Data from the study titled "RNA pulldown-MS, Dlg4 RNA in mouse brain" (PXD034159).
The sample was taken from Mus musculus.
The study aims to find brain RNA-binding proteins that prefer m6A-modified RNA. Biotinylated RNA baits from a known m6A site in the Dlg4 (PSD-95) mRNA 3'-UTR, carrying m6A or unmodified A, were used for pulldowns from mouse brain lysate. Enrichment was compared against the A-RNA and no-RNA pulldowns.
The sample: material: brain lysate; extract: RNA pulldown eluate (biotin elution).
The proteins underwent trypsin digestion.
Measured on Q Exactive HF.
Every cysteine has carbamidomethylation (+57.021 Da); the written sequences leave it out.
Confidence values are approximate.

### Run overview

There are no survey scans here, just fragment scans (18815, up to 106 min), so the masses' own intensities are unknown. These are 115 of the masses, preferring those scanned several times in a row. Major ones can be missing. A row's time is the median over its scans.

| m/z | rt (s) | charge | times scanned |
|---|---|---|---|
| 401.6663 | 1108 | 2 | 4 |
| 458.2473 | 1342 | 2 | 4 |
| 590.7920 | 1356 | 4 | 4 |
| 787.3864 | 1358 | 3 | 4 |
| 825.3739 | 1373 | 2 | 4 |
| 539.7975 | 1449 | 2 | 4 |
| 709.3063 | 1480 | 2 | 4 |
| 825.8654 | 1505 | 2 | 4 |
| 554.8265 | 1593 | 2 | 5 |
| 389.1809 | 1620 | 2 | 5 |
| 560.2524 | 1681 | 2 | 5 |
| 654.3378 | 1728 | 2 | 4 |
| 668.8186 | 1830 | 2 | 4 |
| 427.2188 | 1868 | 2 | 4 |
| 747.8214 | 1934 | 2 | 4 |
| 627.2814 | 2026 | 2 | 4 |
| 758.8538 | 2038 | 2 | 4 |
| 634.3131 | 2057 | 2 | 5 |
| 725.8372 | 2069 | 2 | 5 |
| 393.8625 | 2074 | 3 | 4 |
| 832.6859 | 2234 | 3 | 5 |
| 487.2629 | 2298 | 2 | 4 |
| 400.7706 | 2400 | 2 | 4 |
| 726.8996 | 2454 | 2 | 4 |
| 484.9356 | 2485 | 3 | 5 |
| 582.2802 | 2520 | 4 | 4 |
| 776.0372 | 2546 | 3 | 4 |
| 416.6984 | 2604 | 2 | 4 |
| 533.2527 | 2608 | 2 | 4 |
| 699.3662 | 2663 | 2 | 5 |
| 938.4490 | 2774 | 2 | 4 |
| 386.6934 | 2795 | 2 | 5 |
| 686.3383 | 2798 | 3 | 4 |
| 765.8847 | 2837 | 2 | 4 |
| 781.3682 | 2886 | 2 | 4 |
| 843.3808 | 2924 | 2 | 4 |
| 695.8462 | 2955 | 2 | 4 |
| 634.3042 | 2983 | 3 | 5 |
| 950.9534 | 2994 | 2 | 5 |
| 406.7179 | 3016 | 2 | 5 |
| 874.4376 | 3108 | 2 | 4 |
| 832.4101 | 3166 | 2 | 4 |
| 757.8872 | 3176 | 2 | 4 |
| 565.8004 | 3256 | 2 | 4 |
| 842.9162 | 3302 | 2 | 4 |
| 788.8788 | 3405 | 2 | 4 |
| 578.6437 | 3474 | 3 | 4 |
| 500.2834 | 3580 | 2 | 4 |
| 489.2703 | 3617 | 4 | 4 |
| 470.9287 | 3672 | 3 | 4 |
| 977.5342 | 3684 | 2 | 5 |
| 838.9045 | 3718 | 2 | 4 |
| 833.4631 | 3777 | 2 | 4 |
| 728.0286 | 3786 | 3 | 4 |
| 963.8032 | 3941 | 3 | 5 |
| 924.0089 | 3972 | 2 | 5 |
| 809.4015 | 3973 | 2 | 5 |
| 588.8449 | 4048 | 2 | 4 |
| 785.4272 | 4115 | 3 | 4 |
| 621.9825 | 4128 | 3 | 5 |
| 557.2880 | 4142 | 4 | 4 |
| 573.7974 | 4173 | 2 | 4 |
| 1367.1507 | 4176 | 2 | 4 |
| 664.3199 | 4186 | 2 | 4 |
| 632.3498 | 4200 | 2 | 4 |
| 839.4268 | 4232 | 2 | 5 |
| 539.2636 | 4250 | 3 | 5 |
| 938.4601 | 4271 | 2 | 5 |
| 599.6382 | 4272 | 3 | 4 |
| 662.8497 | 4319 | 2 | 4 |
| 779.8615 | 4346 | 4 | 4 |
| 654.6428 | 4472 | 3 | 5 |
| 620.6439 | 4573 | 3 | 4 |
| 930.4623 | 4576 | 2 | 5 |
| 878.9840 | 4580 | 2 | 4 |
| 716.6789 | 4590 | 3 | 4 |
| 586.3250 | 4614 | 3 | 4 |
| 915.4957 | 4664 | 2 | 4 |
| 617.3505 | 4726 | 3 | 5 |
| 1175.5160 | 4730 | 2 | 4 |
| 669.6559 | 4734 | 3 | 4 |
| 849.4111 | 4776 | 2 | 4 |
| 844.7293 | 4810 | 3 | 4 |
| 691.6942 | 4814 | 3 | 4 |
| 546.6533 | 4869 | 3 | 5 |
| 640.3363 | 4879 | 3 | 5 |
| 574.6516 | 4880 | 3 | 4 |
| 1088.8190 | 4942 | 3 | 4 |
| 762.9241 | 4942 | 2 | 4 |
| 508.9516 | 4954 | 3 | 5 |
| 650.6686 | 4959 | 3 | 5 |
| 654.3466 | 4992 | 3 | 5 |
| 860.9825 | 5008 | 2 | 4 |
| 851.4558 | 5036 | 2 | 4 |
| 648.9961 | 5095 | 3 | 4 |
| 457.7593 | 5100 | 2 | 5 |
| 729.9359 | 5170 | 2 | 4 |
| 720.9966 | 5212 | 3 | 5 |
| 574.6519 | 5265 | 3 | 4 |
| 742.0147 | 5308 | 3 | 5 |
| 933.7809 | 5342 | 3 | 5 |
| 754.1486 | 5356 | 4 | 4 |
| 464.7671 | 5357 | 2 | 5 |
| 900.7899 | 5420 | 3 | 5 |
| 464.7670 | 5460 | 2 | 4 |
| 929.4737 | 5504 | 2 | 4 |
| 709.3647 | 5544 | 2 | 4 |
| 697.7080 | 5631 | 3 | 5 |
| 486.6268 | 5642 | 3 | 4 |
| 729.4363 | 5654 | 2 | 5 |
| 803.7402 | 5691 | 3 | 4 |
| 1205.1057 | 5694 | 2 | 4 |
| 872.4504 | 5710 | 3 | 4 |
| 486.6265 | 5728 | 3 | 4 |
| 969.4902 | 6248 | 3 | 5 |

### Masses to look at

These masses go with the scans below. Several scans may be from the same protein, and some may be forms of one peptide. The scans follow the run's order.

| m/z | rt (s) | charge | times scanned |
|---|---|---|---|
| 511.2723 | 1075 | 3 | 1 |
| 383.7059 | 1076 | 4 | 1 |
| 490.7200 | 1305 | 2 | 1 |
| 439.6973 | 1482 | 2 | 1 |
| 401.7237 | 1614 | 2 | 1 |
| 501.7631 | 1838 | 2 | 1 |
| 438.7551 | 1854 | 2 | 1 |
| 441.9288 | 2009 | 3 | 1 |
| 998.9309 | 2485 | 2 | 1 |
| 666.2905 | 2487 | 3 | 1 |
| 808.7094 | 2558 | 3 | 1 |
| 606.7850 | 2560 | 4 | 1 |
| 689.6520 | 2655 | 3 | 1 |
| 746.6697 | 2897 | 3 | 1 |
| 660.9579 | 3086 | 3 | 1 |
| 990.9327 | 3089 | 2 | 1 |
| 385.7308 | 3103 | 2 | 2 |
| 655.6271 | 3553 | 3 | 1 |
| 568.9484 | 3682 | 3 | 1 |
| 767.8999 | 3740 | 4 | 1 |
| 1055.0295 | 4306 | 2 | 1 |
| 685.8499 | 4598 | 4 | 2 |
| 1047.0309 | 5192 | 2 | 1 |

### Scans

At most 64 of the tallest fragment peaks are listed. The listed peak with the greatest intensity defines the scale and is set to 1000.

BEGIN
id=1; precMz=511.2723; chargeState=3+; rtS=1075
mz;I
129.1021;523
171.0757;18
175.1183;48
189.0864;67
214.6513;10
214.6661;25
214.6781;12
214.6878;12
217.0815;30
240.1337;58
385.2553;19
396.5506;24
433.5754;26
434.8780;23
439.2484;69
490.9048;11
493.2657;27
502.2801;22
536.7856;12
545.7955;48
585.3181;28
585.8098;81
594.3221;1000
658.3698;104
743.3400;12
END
Best hit: SEKPSTSHHRPLR (99%)
Source protein: Protein spire homolog 1 (Spire1, Q52KF3)
Peak assignments: y10++ 594.3221, y11++ 658.3698, y10-NH3++ 585.8098, y11+++ 439.2484, a2+ 189.0864, y1+ 175.1183, y9++ 545.7955, b2+ 217.0815, y10-H2O++ 585.3181, y10+++ 396.5506, y8++ 502.2801, y3+ 385.2553, y9-H2O++ 536.7856

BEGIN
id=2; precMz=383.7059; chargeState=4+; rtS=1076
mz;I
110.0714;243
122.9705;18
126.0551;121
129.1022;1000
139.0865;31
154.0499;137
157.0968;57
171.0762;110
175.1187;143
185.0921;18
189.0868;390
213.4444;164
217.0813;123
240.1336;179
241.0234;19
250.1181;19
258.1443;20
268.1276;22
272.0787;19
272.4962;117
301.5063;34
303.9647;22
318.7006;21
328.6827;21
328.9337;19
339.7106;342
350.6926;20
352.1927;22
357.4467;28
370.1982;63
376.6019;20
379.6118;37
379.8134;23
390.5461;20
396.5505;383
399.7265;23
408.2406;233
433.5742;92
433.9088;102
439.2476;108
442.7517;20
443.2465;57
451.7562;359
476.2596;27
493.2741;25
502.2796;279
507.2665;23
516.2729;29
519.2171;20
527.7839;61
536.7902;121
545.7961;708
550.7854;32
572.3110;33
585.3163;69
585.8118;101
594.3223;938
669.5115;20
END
Same neutral mass as scan 1, at another charge and at about the same time. Shared peaks include scan 1's b2+, y1+, y8++, y9++, y10++, y10+++ and y11+++.
Best hit: SEKPSTSHHRPLR (99%)
Source protein: Protein spire homolog 1 (Spire1, Q52KF3)
Peak assignments: y10++ 594.3223, y9++ 545.7961, a2+ 189.0868, y10+++ 396.5505, y7++ 451.7562, y5++ 339.7106, y8++ 502.2796, imm H 110.0714, y6++ 408.2406, int. EK-H2O 240.1336, y1+ 175.1187, b2+ 217.0813, y9-H2O++ 536.7902, y6+++ 272.4962, y11+++ 439.2476, y10-NH3++ 585.8118, y10-H2O++ 585.3163, int. PS-CO 157.0968, y7-NH3++ 443.2465, y7+++ 301.5063, y8-H2O++ 493.2741, y6-NH3++ 399.7265, int. EK 258.1443, y7-H2O++ 442.7517, int. PS 185.0921

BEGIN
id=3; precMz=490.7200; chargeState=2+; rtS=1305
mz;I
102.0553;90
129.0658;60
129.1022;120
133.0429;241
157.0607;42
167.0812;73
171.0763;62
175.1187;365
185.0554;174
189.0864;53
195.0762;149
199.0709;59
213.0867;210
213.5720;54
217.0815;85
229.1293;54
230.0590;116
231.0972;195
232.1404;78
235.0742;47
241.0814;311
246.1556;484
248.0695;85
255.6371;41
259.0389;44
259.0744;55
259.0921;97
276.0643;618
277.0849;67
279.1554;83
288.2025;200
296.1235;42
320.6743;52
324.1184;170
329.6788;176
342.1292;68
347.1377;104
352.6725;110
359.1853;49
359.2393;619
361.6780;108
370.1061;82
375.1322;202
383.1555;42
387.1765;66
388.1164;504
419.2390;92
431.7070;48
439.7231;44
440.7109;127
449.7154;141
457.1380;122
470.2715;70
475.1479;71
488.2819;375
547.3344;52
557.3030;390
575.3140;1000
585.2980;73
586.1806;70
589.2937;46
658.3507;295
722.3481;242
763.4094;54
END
Best hit: EEM[+15.9949]SELAR (99%)
Source protein: Unconventional myosin-XVIIIa (Myo18a, Q9JMH9)
Peak assignments: y5+ 575.3140, y3+ 359.2393, b3-H2O+ 388.1164, y2+ 246.1556, y5-H2O+ 557.3030, y4+ 488.2819, y1+ 175.1187, b2-H2O+ 241.0814, y6-CH4SO+ 658.3507, y6+ 722.3481, a2+ 231.0972, y6-CH4SO++ 329.6788, y6-H2O++ 352.6725, y6++ 361.6780, b2+ 259.0921, a1+ 102.0553, int. SE 217.0815, y5-H2O++ 279.1554, b4-H2O+ 475.1479, y4-H2O+ 470.2715, b3-CH4SO+ 342.1292, int. EM[+15.9949] 277.0849, int. SE-H2O 199.0709, int. EM[+15.9949]-H2O 259.0744, y2-NH3+ 229.1293, int. SE-CO 189.0864, int. M[+15.9949]S 235.0742

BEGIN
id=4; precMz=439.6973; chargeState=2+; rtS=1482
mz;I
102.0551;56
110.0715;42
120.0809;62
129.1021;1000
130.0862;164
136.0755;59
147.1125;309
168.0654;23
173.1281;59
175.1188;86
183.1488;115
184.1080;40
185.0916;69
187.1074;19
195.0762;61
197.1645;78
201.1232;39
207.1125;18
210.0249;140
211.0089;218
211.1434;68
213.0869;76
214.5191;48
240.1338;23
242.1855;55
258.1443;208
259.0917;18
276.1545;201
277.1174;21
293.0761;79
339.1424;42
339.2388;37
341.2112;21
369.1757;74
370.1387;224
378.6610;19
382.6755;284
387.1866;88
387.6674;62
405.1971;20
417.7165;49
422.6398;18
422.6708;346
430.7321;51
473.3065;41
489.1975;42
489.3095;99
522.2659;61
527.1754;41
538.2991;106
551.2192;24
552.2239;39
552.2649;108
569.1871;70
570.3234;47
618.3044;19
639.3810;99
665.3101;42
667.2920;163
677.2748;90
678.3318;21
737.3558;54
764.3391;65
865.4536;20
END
Best hit: NPDFEEK (99%)
Source protein: Phospholipase DDHD1 (Ddhd1, Q80YA3)
Peak assignments: y1-H2O+ 129.1021, y1+ 147.1125, y6++ 382.6755, y2-H2O+ 258.1443, y2+ 276.1545, y1-NH3+ 130.0862, y5+ 667.2920, y4+ 552.2649, y3-H2O+ 387.1866, y6+ 764.3391, imm F 120.0809, b2-NH3+ 195.0762, imm E 102.0551, int. PDFE 489.1975, a2+ 184.1080, y3+ 405.1971

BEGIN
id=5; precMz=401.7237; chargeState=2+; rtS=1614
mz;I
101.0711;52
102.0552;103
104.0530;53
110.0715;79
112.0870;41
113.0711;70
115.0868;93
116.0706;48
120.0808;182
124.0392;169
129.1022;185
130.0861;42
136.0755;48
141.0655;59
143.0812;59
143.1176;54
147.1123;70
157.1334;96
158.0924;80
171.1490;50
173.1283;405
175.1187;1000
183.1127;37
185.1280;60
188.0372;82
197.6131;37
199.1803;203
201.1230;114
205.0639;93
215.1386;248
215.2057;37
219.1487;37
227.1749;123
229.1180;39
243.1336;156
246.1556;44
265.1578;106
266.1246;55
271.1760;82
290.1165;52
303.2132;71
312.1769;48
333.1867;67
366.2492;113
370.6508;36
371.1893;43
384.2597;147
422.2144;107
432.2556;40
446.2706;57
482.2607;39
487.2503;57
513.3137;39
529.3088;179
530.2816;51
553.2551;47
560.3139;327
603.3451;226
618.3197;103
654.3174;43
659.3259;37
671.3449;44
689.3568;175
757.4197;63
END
Best hit: LENLASR (95%)
Source protein: Unconventional myosin-XVIIIa (Myo18a, Q9JMH9)
Peak assignments: y1+ 175.1187, y5+ 560.3139, a2+ 215.1386, y6+ 689.3568, b2+ 243.1336, imm E 102.0552, y1-NH3+ 158.0924, y3+ 333.1867, y4+ 446.2706, y6-H2O+ 671.3449, imm R-NH3 112.0870

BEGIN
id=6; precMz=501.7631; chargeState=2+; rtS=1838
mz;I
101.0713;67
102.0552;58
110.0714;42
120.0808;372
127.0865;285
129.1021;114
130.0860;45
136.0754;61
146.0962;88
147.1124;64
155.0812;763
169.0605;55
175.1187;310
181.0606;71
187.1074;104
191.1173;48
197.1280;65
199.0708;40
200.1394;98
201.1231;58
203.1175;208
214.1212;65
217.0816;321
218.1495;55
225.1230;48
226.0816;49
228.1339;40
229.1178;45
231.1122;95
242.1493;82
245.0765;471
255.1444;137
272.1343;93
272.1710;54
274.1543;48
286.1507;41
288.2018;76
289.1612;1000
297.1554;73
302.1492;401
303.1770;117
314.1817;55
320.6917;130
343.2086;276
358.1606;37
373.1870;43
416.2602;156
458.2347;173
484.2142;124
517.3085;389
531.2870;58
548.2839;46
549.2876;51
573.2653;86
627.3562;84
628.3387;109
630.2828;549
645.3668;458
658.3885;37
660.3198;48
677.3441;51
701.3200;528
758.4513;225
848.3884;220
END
Best hit: DEIQTIQR (99%)
Source protein: Myosin-10 (Myh10, Q5SV64)
Peak assignments: b2+ 245.0765, y5+ 645.3668, y4+ 517.3085, a2+ 217.0816, y1+ 175.1187, y6+ 758.4513, y3+ 416.2602, y2+ 303.1770, y5-NH3+ 628.3387, y5-H2O+ 627.3562, imm Q 101.0713, imm E 102.0552, y5-H2O++ 314.1817, y2-NH3+ 286.1507, b3+ 358.1606

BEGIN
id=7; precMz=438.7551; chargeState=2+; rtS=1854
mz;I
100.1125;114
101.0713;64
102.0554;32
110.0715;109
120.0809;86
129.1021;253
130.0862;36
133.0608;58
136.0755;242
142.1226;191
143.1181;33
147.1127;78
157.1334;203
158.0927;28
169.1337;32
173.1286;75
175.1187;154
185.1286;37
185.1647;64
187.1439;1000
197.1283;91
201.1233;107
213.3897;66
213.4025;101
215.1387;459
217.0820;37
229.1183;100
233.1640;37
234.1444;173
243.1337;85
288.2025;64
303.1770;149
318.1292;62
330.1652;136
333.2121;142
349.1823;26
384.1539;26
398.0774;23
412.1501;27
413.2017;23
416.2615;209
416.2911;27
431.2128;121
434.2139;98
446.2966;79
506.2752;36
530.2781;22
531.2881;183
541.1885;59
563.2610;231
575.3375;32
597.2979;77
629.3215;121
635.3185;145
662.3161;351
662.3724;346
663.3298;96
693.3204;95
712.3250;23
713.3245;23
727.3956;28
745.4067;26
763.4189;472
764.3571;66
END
Best hit: ITSELVSK (98%)
Source protein: Cytoskeleton-associated protein 5 (Ckap5, A2AGT5)
Peak assignments: a2+ 187.1439, y7+ 763.4189, b2+ 215.1387, y6+ 662.3724, y1-H2O+ 129.1021, y2+ 234.1444, y3+ 333.2121, int. SEL 330.1652, b4+ 431.2128, b2-H2O+ 197.1283, y4+ 446.2966, y1+ 147.1127, int. TSE 318.1292, y1-NH3+ 130.0862, y5+ 575.3375, imm E 102.0554, y7-H2O+ 745.4067, b4-H2O+ 413.2017

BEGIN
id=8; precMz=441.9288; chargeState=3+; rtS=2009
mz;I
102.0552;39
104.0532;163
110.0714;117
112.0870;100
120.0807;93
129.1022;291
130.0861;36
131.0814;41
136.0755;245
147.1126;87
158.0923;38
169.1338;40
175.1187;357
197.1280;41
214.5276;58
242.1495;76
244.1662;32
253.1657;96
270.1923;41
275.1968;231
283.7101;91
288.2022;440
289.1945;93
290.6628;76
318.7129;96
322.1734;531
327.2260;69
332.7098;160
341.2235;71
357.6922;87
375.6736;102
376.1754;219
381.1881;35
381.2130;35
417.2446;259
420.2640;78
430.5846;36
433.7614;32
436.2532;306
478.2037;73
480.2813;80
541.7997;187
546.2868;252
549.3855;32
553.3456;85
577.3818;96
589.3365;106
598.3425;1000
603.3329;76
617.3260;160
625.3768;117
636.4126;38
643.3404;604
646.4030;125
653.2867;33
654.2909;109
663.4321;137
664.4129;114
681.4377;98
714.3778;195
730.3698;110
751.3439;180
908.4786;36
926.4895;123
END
Best hit: KLRPVSPEEIR (99%)
Source protein: Protein spire homolog 1 (Spire1, Q52KF3)
Peak assignments: y10++ 598.3425, y5+ 643.3404, y5++ 322.1734, y2+ 288.2022, y1+ 175.1187, precursor-NH3+++ 436.2532, y3+ 417.2446, y4+ 546.2868, y9++ 541.7997, b6-NH3++ 332.7098, b6-H2O+ 663.4321, y8+ 926.4895, b6-NH3+ 664.4129, y6+ 730.3698, y10-H2O++ 589.3365, imm R-NH3 112.0870, b6+ 681.4377, b5-NH3+ 577.3818, b5-NH3++ 289.1945, b6++ 341.2235, int. PV 197.1280, y2-H2O+ 270.1923, int. PV-CO 169.1338, imm E 102.0552, y1-NH3+ 158.0923, y8-H2O+ 908.4786, int. PVSP 381.2130

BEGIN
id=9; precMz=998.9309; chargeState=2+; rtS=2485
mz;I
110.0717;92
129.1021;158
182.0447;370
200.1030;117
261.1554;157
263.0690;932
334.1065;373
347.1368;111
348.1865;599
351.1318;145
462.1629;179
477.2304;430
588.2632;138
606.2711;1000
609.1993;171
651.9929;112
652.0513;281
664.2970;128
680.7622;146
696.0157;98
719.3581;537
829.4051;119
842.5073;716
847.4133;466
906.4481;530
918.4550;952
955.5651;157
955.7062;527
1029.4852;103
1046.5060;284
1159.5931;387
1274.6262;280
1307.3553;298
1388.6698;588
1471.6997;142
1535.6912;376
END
Best hit: DM[+15.9949]AQM[+15.9949]NDLQAQIEESNK (99%)
Source protein: Unconventional myosin-XVIIIa (Myo18a, Q9JMH9)
Peak assignments: y5+ 606.2711, y8+ 918.4550, b2+ 263.0690, y3+ 348.1865, y12+ 1388.6698, y6+ 719.3581, y7+ 847.4133, y4+ 477.2304, y10+ 1159.5931, y13+ 1535.6912, b3+ 334.1065, y9+ 1046.5060, y11+ 1274.6262, b4+ 462.1629, b5+ 609.1993, y1-H2O+ 129.1021, y2+ 261.1554, y13-CH4SO+ 1471.6997, y5-H2O+ 588.2632, y7-H2O+ 829.4051, int. AQ 200.1030, int. M[+15.9949]AQ 347.1368, y9-NH3+ 1029.4852

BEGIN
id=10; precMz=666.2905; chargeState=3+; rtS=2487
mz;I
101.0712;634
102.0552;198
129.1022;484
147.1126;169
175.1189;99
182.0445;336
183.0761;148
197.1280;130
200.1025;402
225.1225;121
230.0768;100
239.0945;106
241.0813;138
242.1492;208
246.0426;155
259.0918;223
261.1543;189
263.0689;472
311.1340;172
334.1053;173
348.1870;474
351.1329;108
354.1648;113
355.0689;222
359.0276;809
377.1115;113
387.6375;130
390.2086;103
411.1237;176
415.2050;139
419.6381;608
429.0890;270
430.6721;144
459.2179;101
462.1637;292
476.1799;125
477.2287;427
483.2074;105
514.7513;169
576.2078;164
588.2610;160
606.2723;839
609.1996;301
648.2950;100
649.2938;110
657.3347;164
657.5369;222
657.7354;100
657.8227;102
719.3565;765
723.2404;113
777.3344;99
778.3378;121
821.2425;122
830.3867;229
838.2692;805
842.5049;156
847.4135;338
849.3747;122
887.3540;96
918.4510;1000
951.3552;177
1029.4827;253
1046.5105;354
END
The same neutral mass as scan 9, at another charge and at about the same time. Shared peaks include scan 9's y2+, y3+, y4+, y5+, y6+, y7+, y8+ and y9+.
Best hit: DM[+15.9949]AQM[+15.9949]NDLQAQIEESNK (99%)
Source protein: Unconventional myosin-XVIIIa (Myo18a, Q9JMH9)
Peak assignments: y8+ 918.4510, y5+ 606.2723, b7+ 838.2692, y6+ 719.3565, imm Q 101.0712, y1-H2O+ 129.1022, y3+ 348.1870, b2+ 263.0689, y4+ 477.2287, int. AQ 200.1025, y9+ 1046.5105, y7+ 847.4135, b5+ 609.1996, b4+ 462.1637, y9-NH3+ 1029.4827, y7-NH3+ 830.3867, int. EE 259.0918, int. LQ 242.1492, imm E 102.0552, y2+ 261.1543, b8+ 951.3552, b3+ 334.1053, y1+ 147.1126, y9-H2O++ 514.7513, y5-H2O+ 588.2610, y7-H2O++ 415.2050, int. EE-H2O 241.0813, b7-NH3+ 821.2425, int. M[+15.9949]ND 377.1115, b6+ 723.2404, y4-H2O+ 459.2179, int. ND 230.0768, b8-CH4SO+ 887.3540

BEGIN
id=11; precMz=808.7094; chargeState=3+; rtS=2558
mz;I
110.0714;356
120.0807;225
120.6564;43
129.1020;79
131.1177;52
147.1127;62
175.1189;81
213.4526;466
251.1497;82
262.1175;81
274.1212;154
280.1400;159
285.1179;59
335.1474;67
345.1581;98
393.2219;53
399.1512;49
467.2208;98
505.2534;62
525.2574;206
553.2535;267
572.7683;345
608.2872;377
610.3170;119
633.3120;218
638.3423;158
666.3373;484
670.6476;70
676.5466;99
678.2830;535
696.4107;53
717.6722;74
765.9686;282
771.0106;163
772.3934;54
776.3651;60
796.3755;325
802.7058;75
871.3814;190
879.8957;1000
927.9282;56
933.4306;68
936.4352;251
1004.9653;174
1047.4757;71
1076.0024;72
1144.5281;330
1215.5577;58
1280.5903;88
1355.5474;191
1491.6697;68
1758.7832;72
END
Best hit: ICAAHLPTESEAPNHYQAVCR (99%)
Source protein: Protein spire homolog 1 (Spire1, Q52KF3)
Peak assignments: y15++ 879.8957, b6+ 666.3373, y10++ 608.2872, imm H 110.0714, y9++ 572.7683, y9+ 1144.5281, y6+ 796.3755, b5+ 553.2535, y16++ 936.4352, y5+ 633.3120, a5+ 525.2574, y15-NH3++ 871.3814, y17++ 1004.9653, y20+++ 771.0106, int. AAH 280.1400, a6+ 638.3423, b2+ 274.1212, b3+ 345.1581, y7++ 467.2208, b12+ 1280.5903, int. HL 251.1497, y1+ 175.1189, precursor-H2O+++ 802.7058, y19+++ 717.6722, y19++ 1076.0024, y15+ 1758.7832, y8+ 1047.4757, y7+ 933.4306, y2+ 335.1474, y4+ 505.2534, y10+ 1215.5577, y16-NH3++ 927.9282, int. AAHL 393.2219

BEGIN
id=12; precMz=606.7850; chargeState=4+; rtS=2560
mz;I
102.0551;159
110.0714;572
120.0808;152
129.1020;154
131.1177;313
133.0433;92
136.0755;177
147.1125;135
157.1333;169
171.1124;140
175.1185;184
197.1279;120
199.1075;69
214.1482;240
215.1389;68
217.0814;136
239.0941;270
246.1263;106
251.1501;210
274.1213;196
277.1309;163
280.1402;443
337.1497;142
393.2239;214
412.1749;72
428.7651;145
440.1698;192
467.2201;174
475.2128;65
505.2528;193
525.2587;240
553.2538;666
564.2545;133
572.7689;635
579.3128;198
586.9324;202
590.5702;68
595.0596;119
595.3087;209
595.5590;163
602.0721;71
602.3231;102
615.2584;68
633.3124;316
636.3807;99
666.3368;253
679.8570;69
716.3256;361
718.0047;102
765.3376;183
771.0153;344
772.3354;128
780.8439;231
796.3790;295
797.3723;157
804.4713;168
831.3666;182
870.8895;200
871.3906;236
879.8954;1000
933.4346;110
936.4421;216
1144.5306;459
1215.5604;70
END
The same neutral mass as scan 11, at another charge and at about the same time. Shared peaks include that scan's y7+, y7++, y9+, y9++, y10+, y15++, y16++ and y20+++.
Best hit: ICAAHLPTESEAPNHYQAVCR (99%)
Source protein: Protein spire homolog 1 (Spire1, Q52KF3)
Peak assignments: y15++ 879.8954, b5+ 553.2538, y9++ 572.7689, imm H 110.0714, y9+ 1144.5306, int. AAH 280.1402, y12++ 716.3256, y20+++ 771.0153, y5+ 633.3124, y6+ 796.3790, b6+ 666.3368, a5+ 525.2587, y15-H2O++ M+1 871.3906, y13++ 780.8439, y16++ 936.4421, int. AAHL 393.2239, int. HL 251.1501, y15+++ 586.9324, y15-H2O++ 870.8895, b2+ 274.1213, y4+ 505.2528, int. CAAH 440.1698, y1+ 175.1185, y14++ 831.3666, imm Y 136.0755, y7++ 467.2201, b5++ 277.1309, imm E 102.0551, int. AV 171.1124, int. ES 217.0814, y9-NH3++ 564.2545, y13-NH3++ 772.3354, y7+ 933.4346, a2+ 246.1263, imm C(cam) 133.0433, y10+ 1215.5604, int. PT 199.1075, int. PTESEA 615.2584

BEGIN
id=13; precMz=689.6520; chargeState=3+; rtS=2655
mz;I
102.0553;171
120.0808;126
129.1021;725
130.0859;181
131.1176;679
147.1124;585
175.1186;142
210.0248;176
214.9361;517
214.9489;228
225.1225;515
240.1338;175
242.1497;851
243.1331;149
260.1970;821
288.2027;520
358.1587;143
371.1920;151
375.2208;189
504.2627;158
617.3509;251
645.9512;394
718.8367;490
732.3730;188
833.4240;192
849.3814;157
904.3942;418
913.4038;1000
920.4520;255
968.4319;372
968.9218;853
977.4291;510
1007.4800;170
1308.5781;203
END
Best hit: IQEMEKGDESSTDLEDLK (99%)
Source protein: Protein spire homolog 1 (Spire1, Q52KF3)
Peak assignments: y16++ 913.4038, y17-NH3++ 968.9218, b2+ 242.1497, y2+ 260.1970, y1-H2O+ 129.1021, y1+ 147.1124, b2-NH3+ 225.1225, y17++ 977.4291, y13++ 718.8367, b16++ 904.3942, y17-H2O++ 968.4319, y8+ 920.4520, y5+ 617.3509, y12+ 1308.5781, y7+ 833.4240, y3+ 375.2208, y6+ 732.3730, y1-NH3+ 130.0859, imm E 102.0553, y9+ 1007.4800, y4+ 504.2627, b3+ 371.1920, int. LE 243.1331, int. DLE 358.1587

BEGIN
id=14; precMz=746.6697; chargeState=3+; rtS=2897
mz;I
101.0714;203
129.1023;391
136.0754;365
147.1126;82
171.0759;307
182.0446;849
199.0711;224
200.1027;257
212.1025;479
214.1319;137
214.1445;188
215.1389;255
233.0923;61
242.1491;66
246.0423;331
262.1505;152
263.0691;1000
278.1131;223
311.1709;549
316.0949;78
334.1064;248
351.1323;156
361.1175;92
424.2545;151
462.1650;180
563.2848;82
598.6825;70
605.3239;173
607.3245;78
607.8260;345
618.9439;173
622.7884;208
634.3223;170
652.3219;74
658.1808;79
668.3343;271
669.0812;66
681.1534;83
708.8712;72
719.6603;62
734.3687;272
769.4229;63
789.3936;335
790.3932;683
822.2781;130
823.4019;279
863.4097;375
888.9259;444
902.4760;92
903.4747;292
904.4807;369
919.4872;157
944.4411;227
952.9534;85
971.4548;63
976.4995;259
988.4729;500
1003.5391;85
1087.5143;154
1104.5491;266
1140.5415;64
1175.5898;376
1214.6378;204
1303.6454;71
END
Against scan 10, this peptide measures about 241.14 Da heavier. The peaks in common include scan 10's b2+, b3+, b4+ and y1+.
Best hit: DM[+15.9949]AQMNDLQAQIEESNKEK (99%)
Source protein: Unconventional myosin-XVIIIa (Myo18a, Q9JMH9)
Peak assignments: b2+ 263.0691, y17++ 988.4729, y15++ 888.9259, y1-H2O+ 129.1023, y10+ 1175.5898, y7+ 863.4097, y14++ 823.4019, y6+ 734.3687, y9+ 1104.5491, y8+ 976.4995, b3+ 334.1064, y16-NH3++ 944.4411, b2-CH4SO+ 199.0711, imm Q 101.0714, b4+ 462.1650, y5+ 605.3239, b7+ 822.2781, int. MND 361.1175, y16++ 952.9534, y1+ 147.1126, b3-H2O+ 316.0949, y11++ 652.3219, y12++ 708.8712, y11+ 1303.6454

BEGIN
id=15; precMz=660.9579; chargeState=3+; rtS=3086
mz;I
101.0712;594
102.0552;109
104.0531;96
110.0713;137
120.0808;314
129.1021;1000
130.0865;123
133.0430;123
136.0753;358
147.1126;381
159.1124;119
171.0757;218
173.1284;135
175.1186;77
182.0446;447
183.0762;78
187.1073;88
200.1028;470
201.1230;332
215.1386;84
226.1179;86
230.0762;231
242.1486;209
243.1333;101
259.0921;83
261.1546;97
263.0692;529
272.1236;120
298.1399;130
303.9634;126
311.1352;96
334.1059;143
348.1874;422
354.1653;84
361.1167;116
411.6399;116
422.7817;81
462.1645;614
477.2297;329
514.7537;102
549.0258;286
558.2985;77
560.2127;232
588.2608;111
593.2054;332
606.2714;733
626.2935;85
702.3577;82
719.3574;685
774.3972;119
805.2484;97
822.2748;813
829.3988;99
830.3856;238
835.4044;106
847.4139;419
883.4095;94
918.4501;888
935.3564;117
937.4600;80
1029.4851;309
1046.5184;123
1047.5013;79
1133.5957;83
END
Relative to scan 9, this peptide measures about 16.00 Da lighter. The peaks in common include scan 9's y2+, y3+, y4+, y5+, y6+, y7+, y8+ and y9+. Moved by the same mass: scan 9's b5+ to 593.2054.
Best hit: DM[+15.9949]AQMNDLQAQIEESNK (99%)
Source protein: Unconventional myosin-XVIIIa (Myo18a, Q9JMH9)
Peak assignments: y1-H2O+ 129.1021, y8+ 918.4501, b7+ 822.2748, y5+ 606.2714, y6+ 719.3574, b4+ 462.1645, imm Q 101.0712, b2+ 263.0692, int. AQ 200.1028, y3+ 348.1874, y7+ 847.4139, y1+ 147.1126, b5+ 593.2054, y4+ 477.2297, y9-NH3+ 1029.4851, y7-NH3+ 830.3856, int. ND 230.0762, int. LQ 242.1486, b3+ 334.1059, y9+ 1046.5184, y1-NH3+ 130.0865, b8+ 935.3564, int. MND 361.1167, y5-H2O+ 588.2608, imm E 102.0552, y9-H2O++ 514.7537, int. IE 243.1333, y7-H2O+ 829.3988, y2+ 261.1546, b7-NH3+ 805.2484, imm M 104.0531, int. IE-CO 215.1386, int. EE 259.0921

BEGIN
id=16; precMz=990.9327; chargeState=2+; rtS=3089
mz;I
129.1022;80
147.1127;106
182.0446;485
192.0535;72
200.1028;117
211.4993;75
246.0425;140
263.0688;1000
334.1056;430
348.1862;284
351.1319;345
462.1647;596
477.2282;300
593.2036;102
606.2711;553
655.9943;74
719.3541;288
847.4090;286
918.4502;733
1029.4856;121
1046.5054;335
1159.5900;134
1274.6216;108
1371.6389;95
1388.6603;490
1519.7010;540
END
The same neutral mass as scan 15, in a different charge state and at about the same time. The peaks in common include scan 15's y1+, y3+, y4+, y5+, y6+, y7+, y8+ and y9+.
Best hit: DM[+15.9949]AQMNDLQAQIEESNK (99%)
Source protein: Unconventional myosin-XVIIIa (Myo18a, Q9JMH9)
Peak assignments: b2+ 263.0688, y8+ 918.4502, b4+ 462.1647, y5+ 606.2711, y13+ 1519.7010, y12+ 1388.6603, b3+ 334.1056, y9+ 1046.5054, y4+ 477.2282, y6+ 719.3541, y7+ 847.4090, y3+ 348.1862, y10+ 1159.5900, y9-NH3+ 1029.4856, int. AQ 200.1028, y11+ 1274.6216, y1+ 147.1127, b5+ 593.2036, y12-NH3+ 1371.6389, y1-H2O+ 129.1022

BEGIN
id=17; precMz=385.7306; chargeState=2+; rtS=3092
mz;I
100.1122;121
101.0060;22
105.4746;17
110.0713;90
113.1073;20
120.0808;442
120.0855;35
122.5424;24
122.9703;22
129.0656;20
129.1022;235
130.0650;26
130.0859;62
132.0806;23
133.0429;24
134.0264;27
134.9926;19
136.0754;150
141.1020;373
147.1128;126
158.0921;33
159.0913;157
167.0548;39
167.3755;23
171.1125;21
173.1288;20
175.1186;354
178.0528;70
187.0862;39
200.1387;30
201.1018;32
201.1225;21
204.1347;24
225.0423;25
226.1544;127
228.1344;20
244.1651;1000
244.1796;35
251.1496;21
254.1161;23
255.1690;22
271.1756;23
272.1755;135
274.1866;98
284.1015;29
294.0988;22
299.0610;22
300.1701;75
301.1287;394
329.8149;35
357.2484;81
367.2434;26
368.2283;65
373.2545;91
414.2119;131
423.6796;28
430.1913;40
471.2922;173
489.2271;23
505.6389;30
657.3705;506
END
Best hit: no confident match

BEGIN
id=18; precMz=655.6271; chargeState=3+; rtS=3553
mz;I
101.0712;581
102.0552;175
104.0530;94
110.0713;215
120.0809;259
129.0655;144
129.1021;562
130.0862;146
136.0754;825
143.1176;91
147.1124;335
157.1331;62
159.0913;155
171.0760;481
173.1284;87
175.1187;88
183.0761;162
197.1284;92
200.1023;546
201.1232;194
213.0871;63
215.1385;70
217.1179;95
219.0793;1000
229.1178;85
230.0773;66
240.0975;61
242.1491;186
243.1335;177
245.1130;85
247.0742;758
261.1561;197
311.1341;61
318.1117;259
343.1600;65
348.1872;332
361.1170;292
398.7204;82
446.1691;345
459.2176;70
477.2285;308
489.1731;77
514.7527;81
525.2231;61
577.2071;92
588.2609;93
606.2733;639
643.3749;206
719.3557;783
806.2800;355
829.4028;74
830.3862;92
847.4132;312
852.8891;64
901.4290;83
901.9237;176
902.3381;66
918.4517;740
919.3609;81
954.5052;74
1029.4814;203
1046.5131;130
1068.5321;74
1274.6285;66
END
Compared with scan 16, the neutral mass is about 15.99 Da lighter. Shared peaks include that scan's y3+, y4+, y5+, y6+, y7+, y8+, y9+ and y11+. Moved by the same mass: that scan's b2+ to 247.0742, b3+ to 318.1117, b4+ to 446.1691, b5+ to 577.2071.
Best hit: DMAQMNDLQAQIEESNK (99%)
Source protein: Unconventional myosin-XVIIIa (Myo18a, Q9JMH9)
Peak assignments: a2+ 219.0793, y6+ 719.3557, b2+ 247.0742, y8+ 918.4517, y5+ 606.2733, imm Q 101.0712, y1-H2O+ 129.1021, int. AQ 200.1023, b7+ 806.2800, b4+ 446.1691, y1+ 147.1124, y3+ 348.1872, y7+ 847.4132, y4+ 477.2285, int. MND 361.1170, b3+ 318.1117, y9-NH3+ 1029.4814, y2+ 261.1561, int. DL-CO 201.1232, int. LQ 242.1491, int. IE 243.1335, imm E 102.0552, y1-NH3+ 130.0862, y9+ 1046.5131, imm M 104.0530, y5-H2O+ 588.2609, y7-NH3+ 830.3862, b5+ 577.2071, int. DL 229.1178, y8-NH3+ 901.4290, y9-H2O++ 514.7527, b8+ 919.3609, int. QMND 489.1731, y7-H2O+ 829.4028, int. IE-CO 215.1385, y4-H2O+ 459.2176, int. ND 230.0773, y11+ 1274.6285, b8-NH3+ 902.3381, int. NDL 343.1600

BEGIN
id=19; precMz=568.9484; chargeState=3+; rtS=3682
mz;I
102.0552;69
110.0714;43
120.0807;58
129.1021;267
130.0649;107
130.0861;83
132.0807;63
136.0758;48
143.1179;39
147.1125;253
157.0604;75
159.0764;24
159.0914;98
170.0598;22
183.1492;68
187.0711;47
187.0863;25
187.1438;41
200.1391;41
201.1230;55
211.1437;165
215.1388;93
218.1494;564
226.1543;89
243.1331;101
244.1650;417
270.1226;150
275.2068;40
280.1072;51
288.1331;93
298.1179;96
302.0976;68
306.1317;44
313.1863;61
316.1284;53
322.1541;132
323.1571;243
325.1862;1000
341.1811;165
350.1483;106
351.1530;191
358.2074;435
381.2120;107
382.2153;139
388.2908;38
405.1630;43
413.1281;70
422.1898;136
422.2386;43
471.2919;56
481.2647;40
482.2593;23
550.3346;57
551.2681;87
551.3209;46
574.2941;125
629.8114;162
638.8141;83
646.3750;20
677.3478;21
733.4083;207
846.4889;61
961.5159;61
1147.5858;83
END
Best hit: EWLEGEDLSEELKK (99%)
Source protein: Cytoskeleton-associated protein 5 (Ckap5, A2AGT5)
Peak assignments: y1-H2O+ 129.1021, y1+ 147.1125, y6+ 733.4083, y11-H2O++ 629.8114, y10++ 574.2941, imm W 159.0914, b2-H2O+ 298.1179, a2+ 288.1331, y10+ 1147.5858, y11++ 638.8141, y1-NH3+ 130.0861, a1+ 102.0552, int. GED 302.0976, y7+ 846.4889, y8+ 961.5159, b2+ 316.1284, y8++ 481.2647, y2+ 275.2068, y3+ 388.2908, y5+ 646.3750

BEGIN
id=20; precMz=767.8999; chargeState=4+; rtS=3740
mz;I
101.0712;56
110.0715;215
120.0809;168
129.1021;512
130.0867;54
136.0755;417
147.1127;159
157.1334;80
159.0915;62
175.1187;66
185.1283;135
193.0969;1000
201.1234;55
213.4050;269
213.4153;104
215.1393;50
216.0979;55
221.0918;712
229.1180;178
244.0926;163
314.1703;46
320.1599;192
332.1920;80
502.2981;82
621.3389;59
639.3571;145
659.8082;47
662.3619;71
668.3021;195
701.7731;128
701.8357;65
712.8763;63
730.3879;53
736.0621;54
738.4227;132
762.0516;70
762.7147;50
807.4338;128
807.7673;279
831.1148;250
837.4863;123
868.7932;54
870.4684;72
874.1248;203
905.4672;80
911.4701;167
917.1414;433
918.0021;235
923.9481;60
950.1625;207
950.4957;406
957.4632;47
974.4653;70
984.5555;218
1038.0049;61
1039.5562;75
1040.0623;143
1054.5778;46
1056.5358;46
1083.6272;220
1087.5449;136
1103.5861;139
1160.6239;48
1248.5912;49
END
Best hit: GYVEEATLEDKPSQTSHIVFVVHGIGQK (99%)
Source protein: Phospholipase DDHD1 (Ddhd1, Q80YA3)
Peak assignments: a2+ 193.0969, b2+ 221.0918, y1-H2O+ 129.1021, y25+++ 917.1414, imm Y 136.0755, y26+++ M+1 950.4957, y22+++ M+1 807.7673, y23+++ 831.1148, y10+ 1083.6272, y9+ 984.5555, imm H 110.0715, y26+++ 950.1625, y24+++ 874.1248, b3+ 320.1599, int. VE 229.1180, imm F 120.0809, y1+ 147.1127, y6+ 639.3571, y20++ 1103.5861, y7+ 738.4227, y22+++ 807.4338, y8+ 837.4863, y5+ 502.2981, y3+ 332.1920, y26++++ 712.8763, imm Q 101.0712, int. SQ 216.0979, int. VE-CO 201.1234, y1-NH3+ 130.0867, y20+++ 736.0621, int. TL 215.1393

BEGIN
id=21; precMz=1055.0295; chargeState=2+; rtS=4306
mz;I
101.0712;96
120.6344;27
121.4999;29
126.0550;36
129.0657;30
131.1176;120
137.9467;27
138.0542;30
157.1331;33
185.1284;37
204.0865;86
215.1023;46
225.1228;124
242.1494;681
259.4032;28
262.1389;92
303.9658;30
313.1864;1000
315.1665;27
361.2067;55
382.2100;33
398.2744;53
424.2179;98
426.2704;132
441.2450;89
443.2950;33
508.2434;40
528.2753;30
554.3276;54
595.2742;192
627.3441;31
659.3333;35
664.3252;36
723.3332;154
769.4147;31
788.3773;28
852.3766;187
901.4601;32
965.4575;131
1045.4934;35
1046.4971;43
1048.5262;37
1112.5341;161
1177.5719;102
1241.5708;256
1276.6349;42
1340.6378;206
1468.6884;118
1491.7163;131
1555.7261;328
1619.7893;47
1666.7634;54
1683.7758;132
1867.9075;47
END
Best hit: LQALQSQVEFLEQSM[+15.9949]VDK (99%)
Source protein: Unconventional myosin-XVIIIa (Myo18a, Q9JMH9)
Peak assignments: b3+ 313.1864, b2+ 242.1494, y13+ 1555.7261, y10+ 1241.5708, y11+ 1340.6378, y5+ 595.2742, y7+ 852.3766, y9+ 1112.5341, y6+ 723.3332, b4+ 426.2704, y14+ 1683.7758, y8+ 965.4575, b2-NH3+ 225.1228, y12+ 1468.6884, y10-CH4SO+ 1177.5719, imm Q 101.0712, y2+ 262.1389, int. QALQ 441.2450, y3+ 361.2067, b5+ 554.3276, y14-NH3+ 1666.7634, a4+ 398.2744, y14-CH4SO+ 1619.7893, y16+ 1867.9075, int. VD 215.1023, y11-CH4SO+ 1276.6349, y4+ 508.2434, y9-CH4SO+ 1048.5262, int. AL 185.1284, y6-CH4SO+ 659.3333, int. AL-CO 157.1331, y8-CH4SO+ 901.4601, b7+ 769.4147, y7-CH4SO+ 788.3773, int. SQV 315.1665

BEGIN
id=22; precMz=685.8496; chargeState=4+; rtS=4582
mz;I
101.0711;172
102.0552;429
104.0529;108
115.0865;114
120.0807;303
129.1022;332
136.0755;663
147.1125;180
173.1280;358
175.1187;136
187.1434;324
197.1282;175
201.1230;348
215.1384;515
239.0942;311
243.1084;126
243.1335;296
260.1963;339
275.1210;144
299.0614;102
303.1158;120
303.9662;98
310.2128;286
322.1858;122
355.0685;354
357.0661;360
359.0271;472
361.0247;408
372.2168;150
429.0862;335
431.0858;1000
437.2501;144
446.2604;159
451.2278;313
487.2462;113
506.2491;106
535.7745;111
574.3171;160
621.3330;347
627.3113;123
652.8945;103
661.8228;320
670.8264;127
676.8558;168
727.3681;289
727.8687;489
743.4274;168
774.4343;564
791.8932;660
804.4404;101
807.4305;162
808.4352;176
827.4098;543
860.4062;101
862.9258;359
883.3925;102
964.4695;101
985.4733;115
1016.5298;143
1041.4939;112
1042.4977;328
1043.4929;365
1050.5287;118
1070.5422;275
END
Best hit: KKHELEMDLESLEAANQSLQADLK (99%)
Source protein: Unconventional myosin-XVIIIa (Myo18a, Q9JMH9)
Peak assignments: b13++ 791.8932, y7+ 774.4343, b14++ 827.4098, b12++ M+1 727.8687, imm E 102.0552, b15++ 862.9258, y2+ 260.1963, b2++ 129.1022, b11-H2O++ 661.8228, b12++ 727.3681, y10-NH3+ 1070.5422, y1+ 147.1125, imm Q 101.0711, y5+ 574.3171, y4+ 446.2604, y9+ 1016.5298, b11++ 670.8264, b10++ 627.3113, y10-NH3++ 535.7745, imm M 104.0529, b8++ 506.2491

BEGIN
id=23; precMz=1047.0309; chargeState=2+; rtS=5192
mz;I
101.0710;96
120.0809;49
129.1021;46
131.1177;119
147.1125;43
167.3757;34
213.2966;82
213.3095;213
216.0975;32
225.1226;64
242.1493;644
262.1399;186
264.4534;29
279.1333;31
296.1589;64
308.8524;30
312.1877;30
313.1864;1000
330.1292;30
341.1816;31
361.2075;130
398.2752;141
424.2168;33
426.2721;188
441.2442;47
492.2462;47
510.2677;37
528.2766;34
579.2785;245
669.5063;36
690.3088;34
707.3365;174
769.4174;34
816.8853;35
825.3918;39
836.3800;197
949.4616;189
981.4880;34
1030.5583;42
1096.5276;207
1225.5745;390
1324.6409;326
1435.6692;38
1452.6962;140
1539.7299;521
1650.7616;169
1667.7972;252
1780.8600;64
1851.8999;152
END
Compared with scan 21, this peptide measures about 16.00 Da lighter. Shared peaks include that scan's b2+, b3+, b4+, b7+, y2+ and y3+. Shifted by that mass: scan 21's y4+ to 492.2462, y5+ to 579.2785, y6+ to 707.3365, y7+ to 836.3800, y8+ to 949.4616.
Best hit: LQALQSQVEFLEQSMVDK (99%)
Source protein: Unconventional myosin-XVIIIa (Myo18a, Q9JMH9)
Peak assignments: b3+ 313.1864, b2+ 242.1493, y13+ 1539.7299, y10+ 1225.5745, y11+ 1324.6409, y14+ 1667.7972, y5+ 579.2785, y9+ 1096.5276, y7+ 836.3800, y8+ 949.4616, b4+ 426.2721, y2+ 262.1399, y6+ 707.3365, y14-NH3+ 1650.7616, y16+ 1851.8999, a4+ 398.2752, y12+ 1452.6962, y3+ 361.2075, imm Q 101.0710, b3-NH3+ 296.1589, y15+ 1780.8600, b2-NH3+ 225.1226, imm F 120.0809, y4+ 492.2462, int. QALQ 441.2442, y1-H2O+ 129.1021, y1+ 147.1125, y14-H2O++ 825.3918, y12-NH3+ 1435.6692, b7+ 769.4174, y6-NH3+ 690.3088, y17-H2O++ 981.4880, int. QS 216.0975

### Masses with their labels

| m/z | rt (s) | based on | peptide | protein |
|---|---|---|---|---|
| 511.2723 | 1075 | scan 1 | SEKPSTSHHRPLR | Spire1 |
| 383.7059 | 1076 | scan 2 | SEKPSTSHHRPLR | Spire1 |
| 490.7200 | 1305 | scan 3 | EEM[+15.9949]SELAR | Myo18a |
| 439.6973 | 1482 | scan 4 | NPDFEEK | Ddhd1 |
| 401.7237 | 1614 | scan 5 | LENLASR | Myo18a |
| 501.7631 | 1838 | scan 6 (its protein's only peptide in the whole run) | DEIQTIQR | Myh10 (rests on one peptide) |
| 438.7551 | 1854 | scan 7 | ITSELVSK | Ckap5 |
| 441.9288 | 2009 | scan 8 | KLRPVSPEEIR | Spire1 |
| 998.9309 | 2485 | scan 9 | DM[+15.9949]AQM[+15.9949]NDLQAQIEESNK | Myo18a |
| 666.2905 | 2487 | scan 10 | DM[+15.9949]AQM[+15.9949]NDLQAQIEESNK | Myo18a |
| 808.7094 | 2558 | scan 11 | ICAAHLPTESEAPNHYQAVCR | Spire1 |
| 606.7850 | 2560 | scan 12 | ICAAHLPTESEAPNHYQAVCR | Spire1 |
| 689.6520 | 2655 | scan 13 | IQEMEKGDESSTDLEDLK | Spire1 |
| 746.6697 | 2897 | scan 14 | DM[+15.9949]AQMNDLQAQIEESNKEK | Myo18a |
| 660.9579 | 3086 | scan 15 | DM[+15.9949]AQMNDLQAQIEESNK | Myo18a |
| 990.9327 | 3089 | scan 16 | DM[+15.9949]AQMNDLQAQIEESNK | Myo18a |
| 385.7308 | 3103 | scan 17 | unassigned | - |
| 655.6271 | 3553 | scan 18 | DMAQMNDLQAQIEESNK | Myo18a |
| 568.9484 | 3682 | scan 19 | EWLEGEDLSEELKK | Ckap5 |
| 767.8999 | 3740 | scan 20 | GYVEEATLEDKPSQTSHIVFVVHGIGQK | Ddhd1 |
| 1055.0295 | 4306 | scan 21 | LQALQSQVEFLEQSM[+15.9949]VDK | Myo18a |
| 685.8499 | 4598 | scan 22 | KKHELEMDLESLEAANQSLQADLK | Myo18a |
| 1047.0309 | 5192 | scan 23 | LQALQSQVEFLEQSMVDK | Myo18a |

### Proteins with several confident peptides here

- Scans 1, 2, 8, 11, 12 and 13: 4 peptides of Protein spire homolog 1 (Spire1, Q52KF3). These scans cover residues 44-64, 90-107, 224-234 and 497-509 of its 598 residues.
- Scans 3, 5, 9, 10, 14, 15, 16, 18, 21, 22 and 23: 6 peptides of Unconventional myosin-XVIIIa (Myo18a, Q9JMH9). These scans cover residues 1768-1786, 1793-1810, 1837-1843, 1881-1888 and 1896-1919 of its 2050 residues.
- Scans 4 and 20: 2 peptides of Phospholipase DDHD1 (Ddhd1, Q80YA3). These scans cover residues 38-65 and 168-174 of its 547 residues.
- Scans 7 and 19: 2 peptides of Cytoskeleton-associated protein 5 (Ckap5, A2AGT5). These scans cover residues 861-868 and 976-989 of its 2032 residues.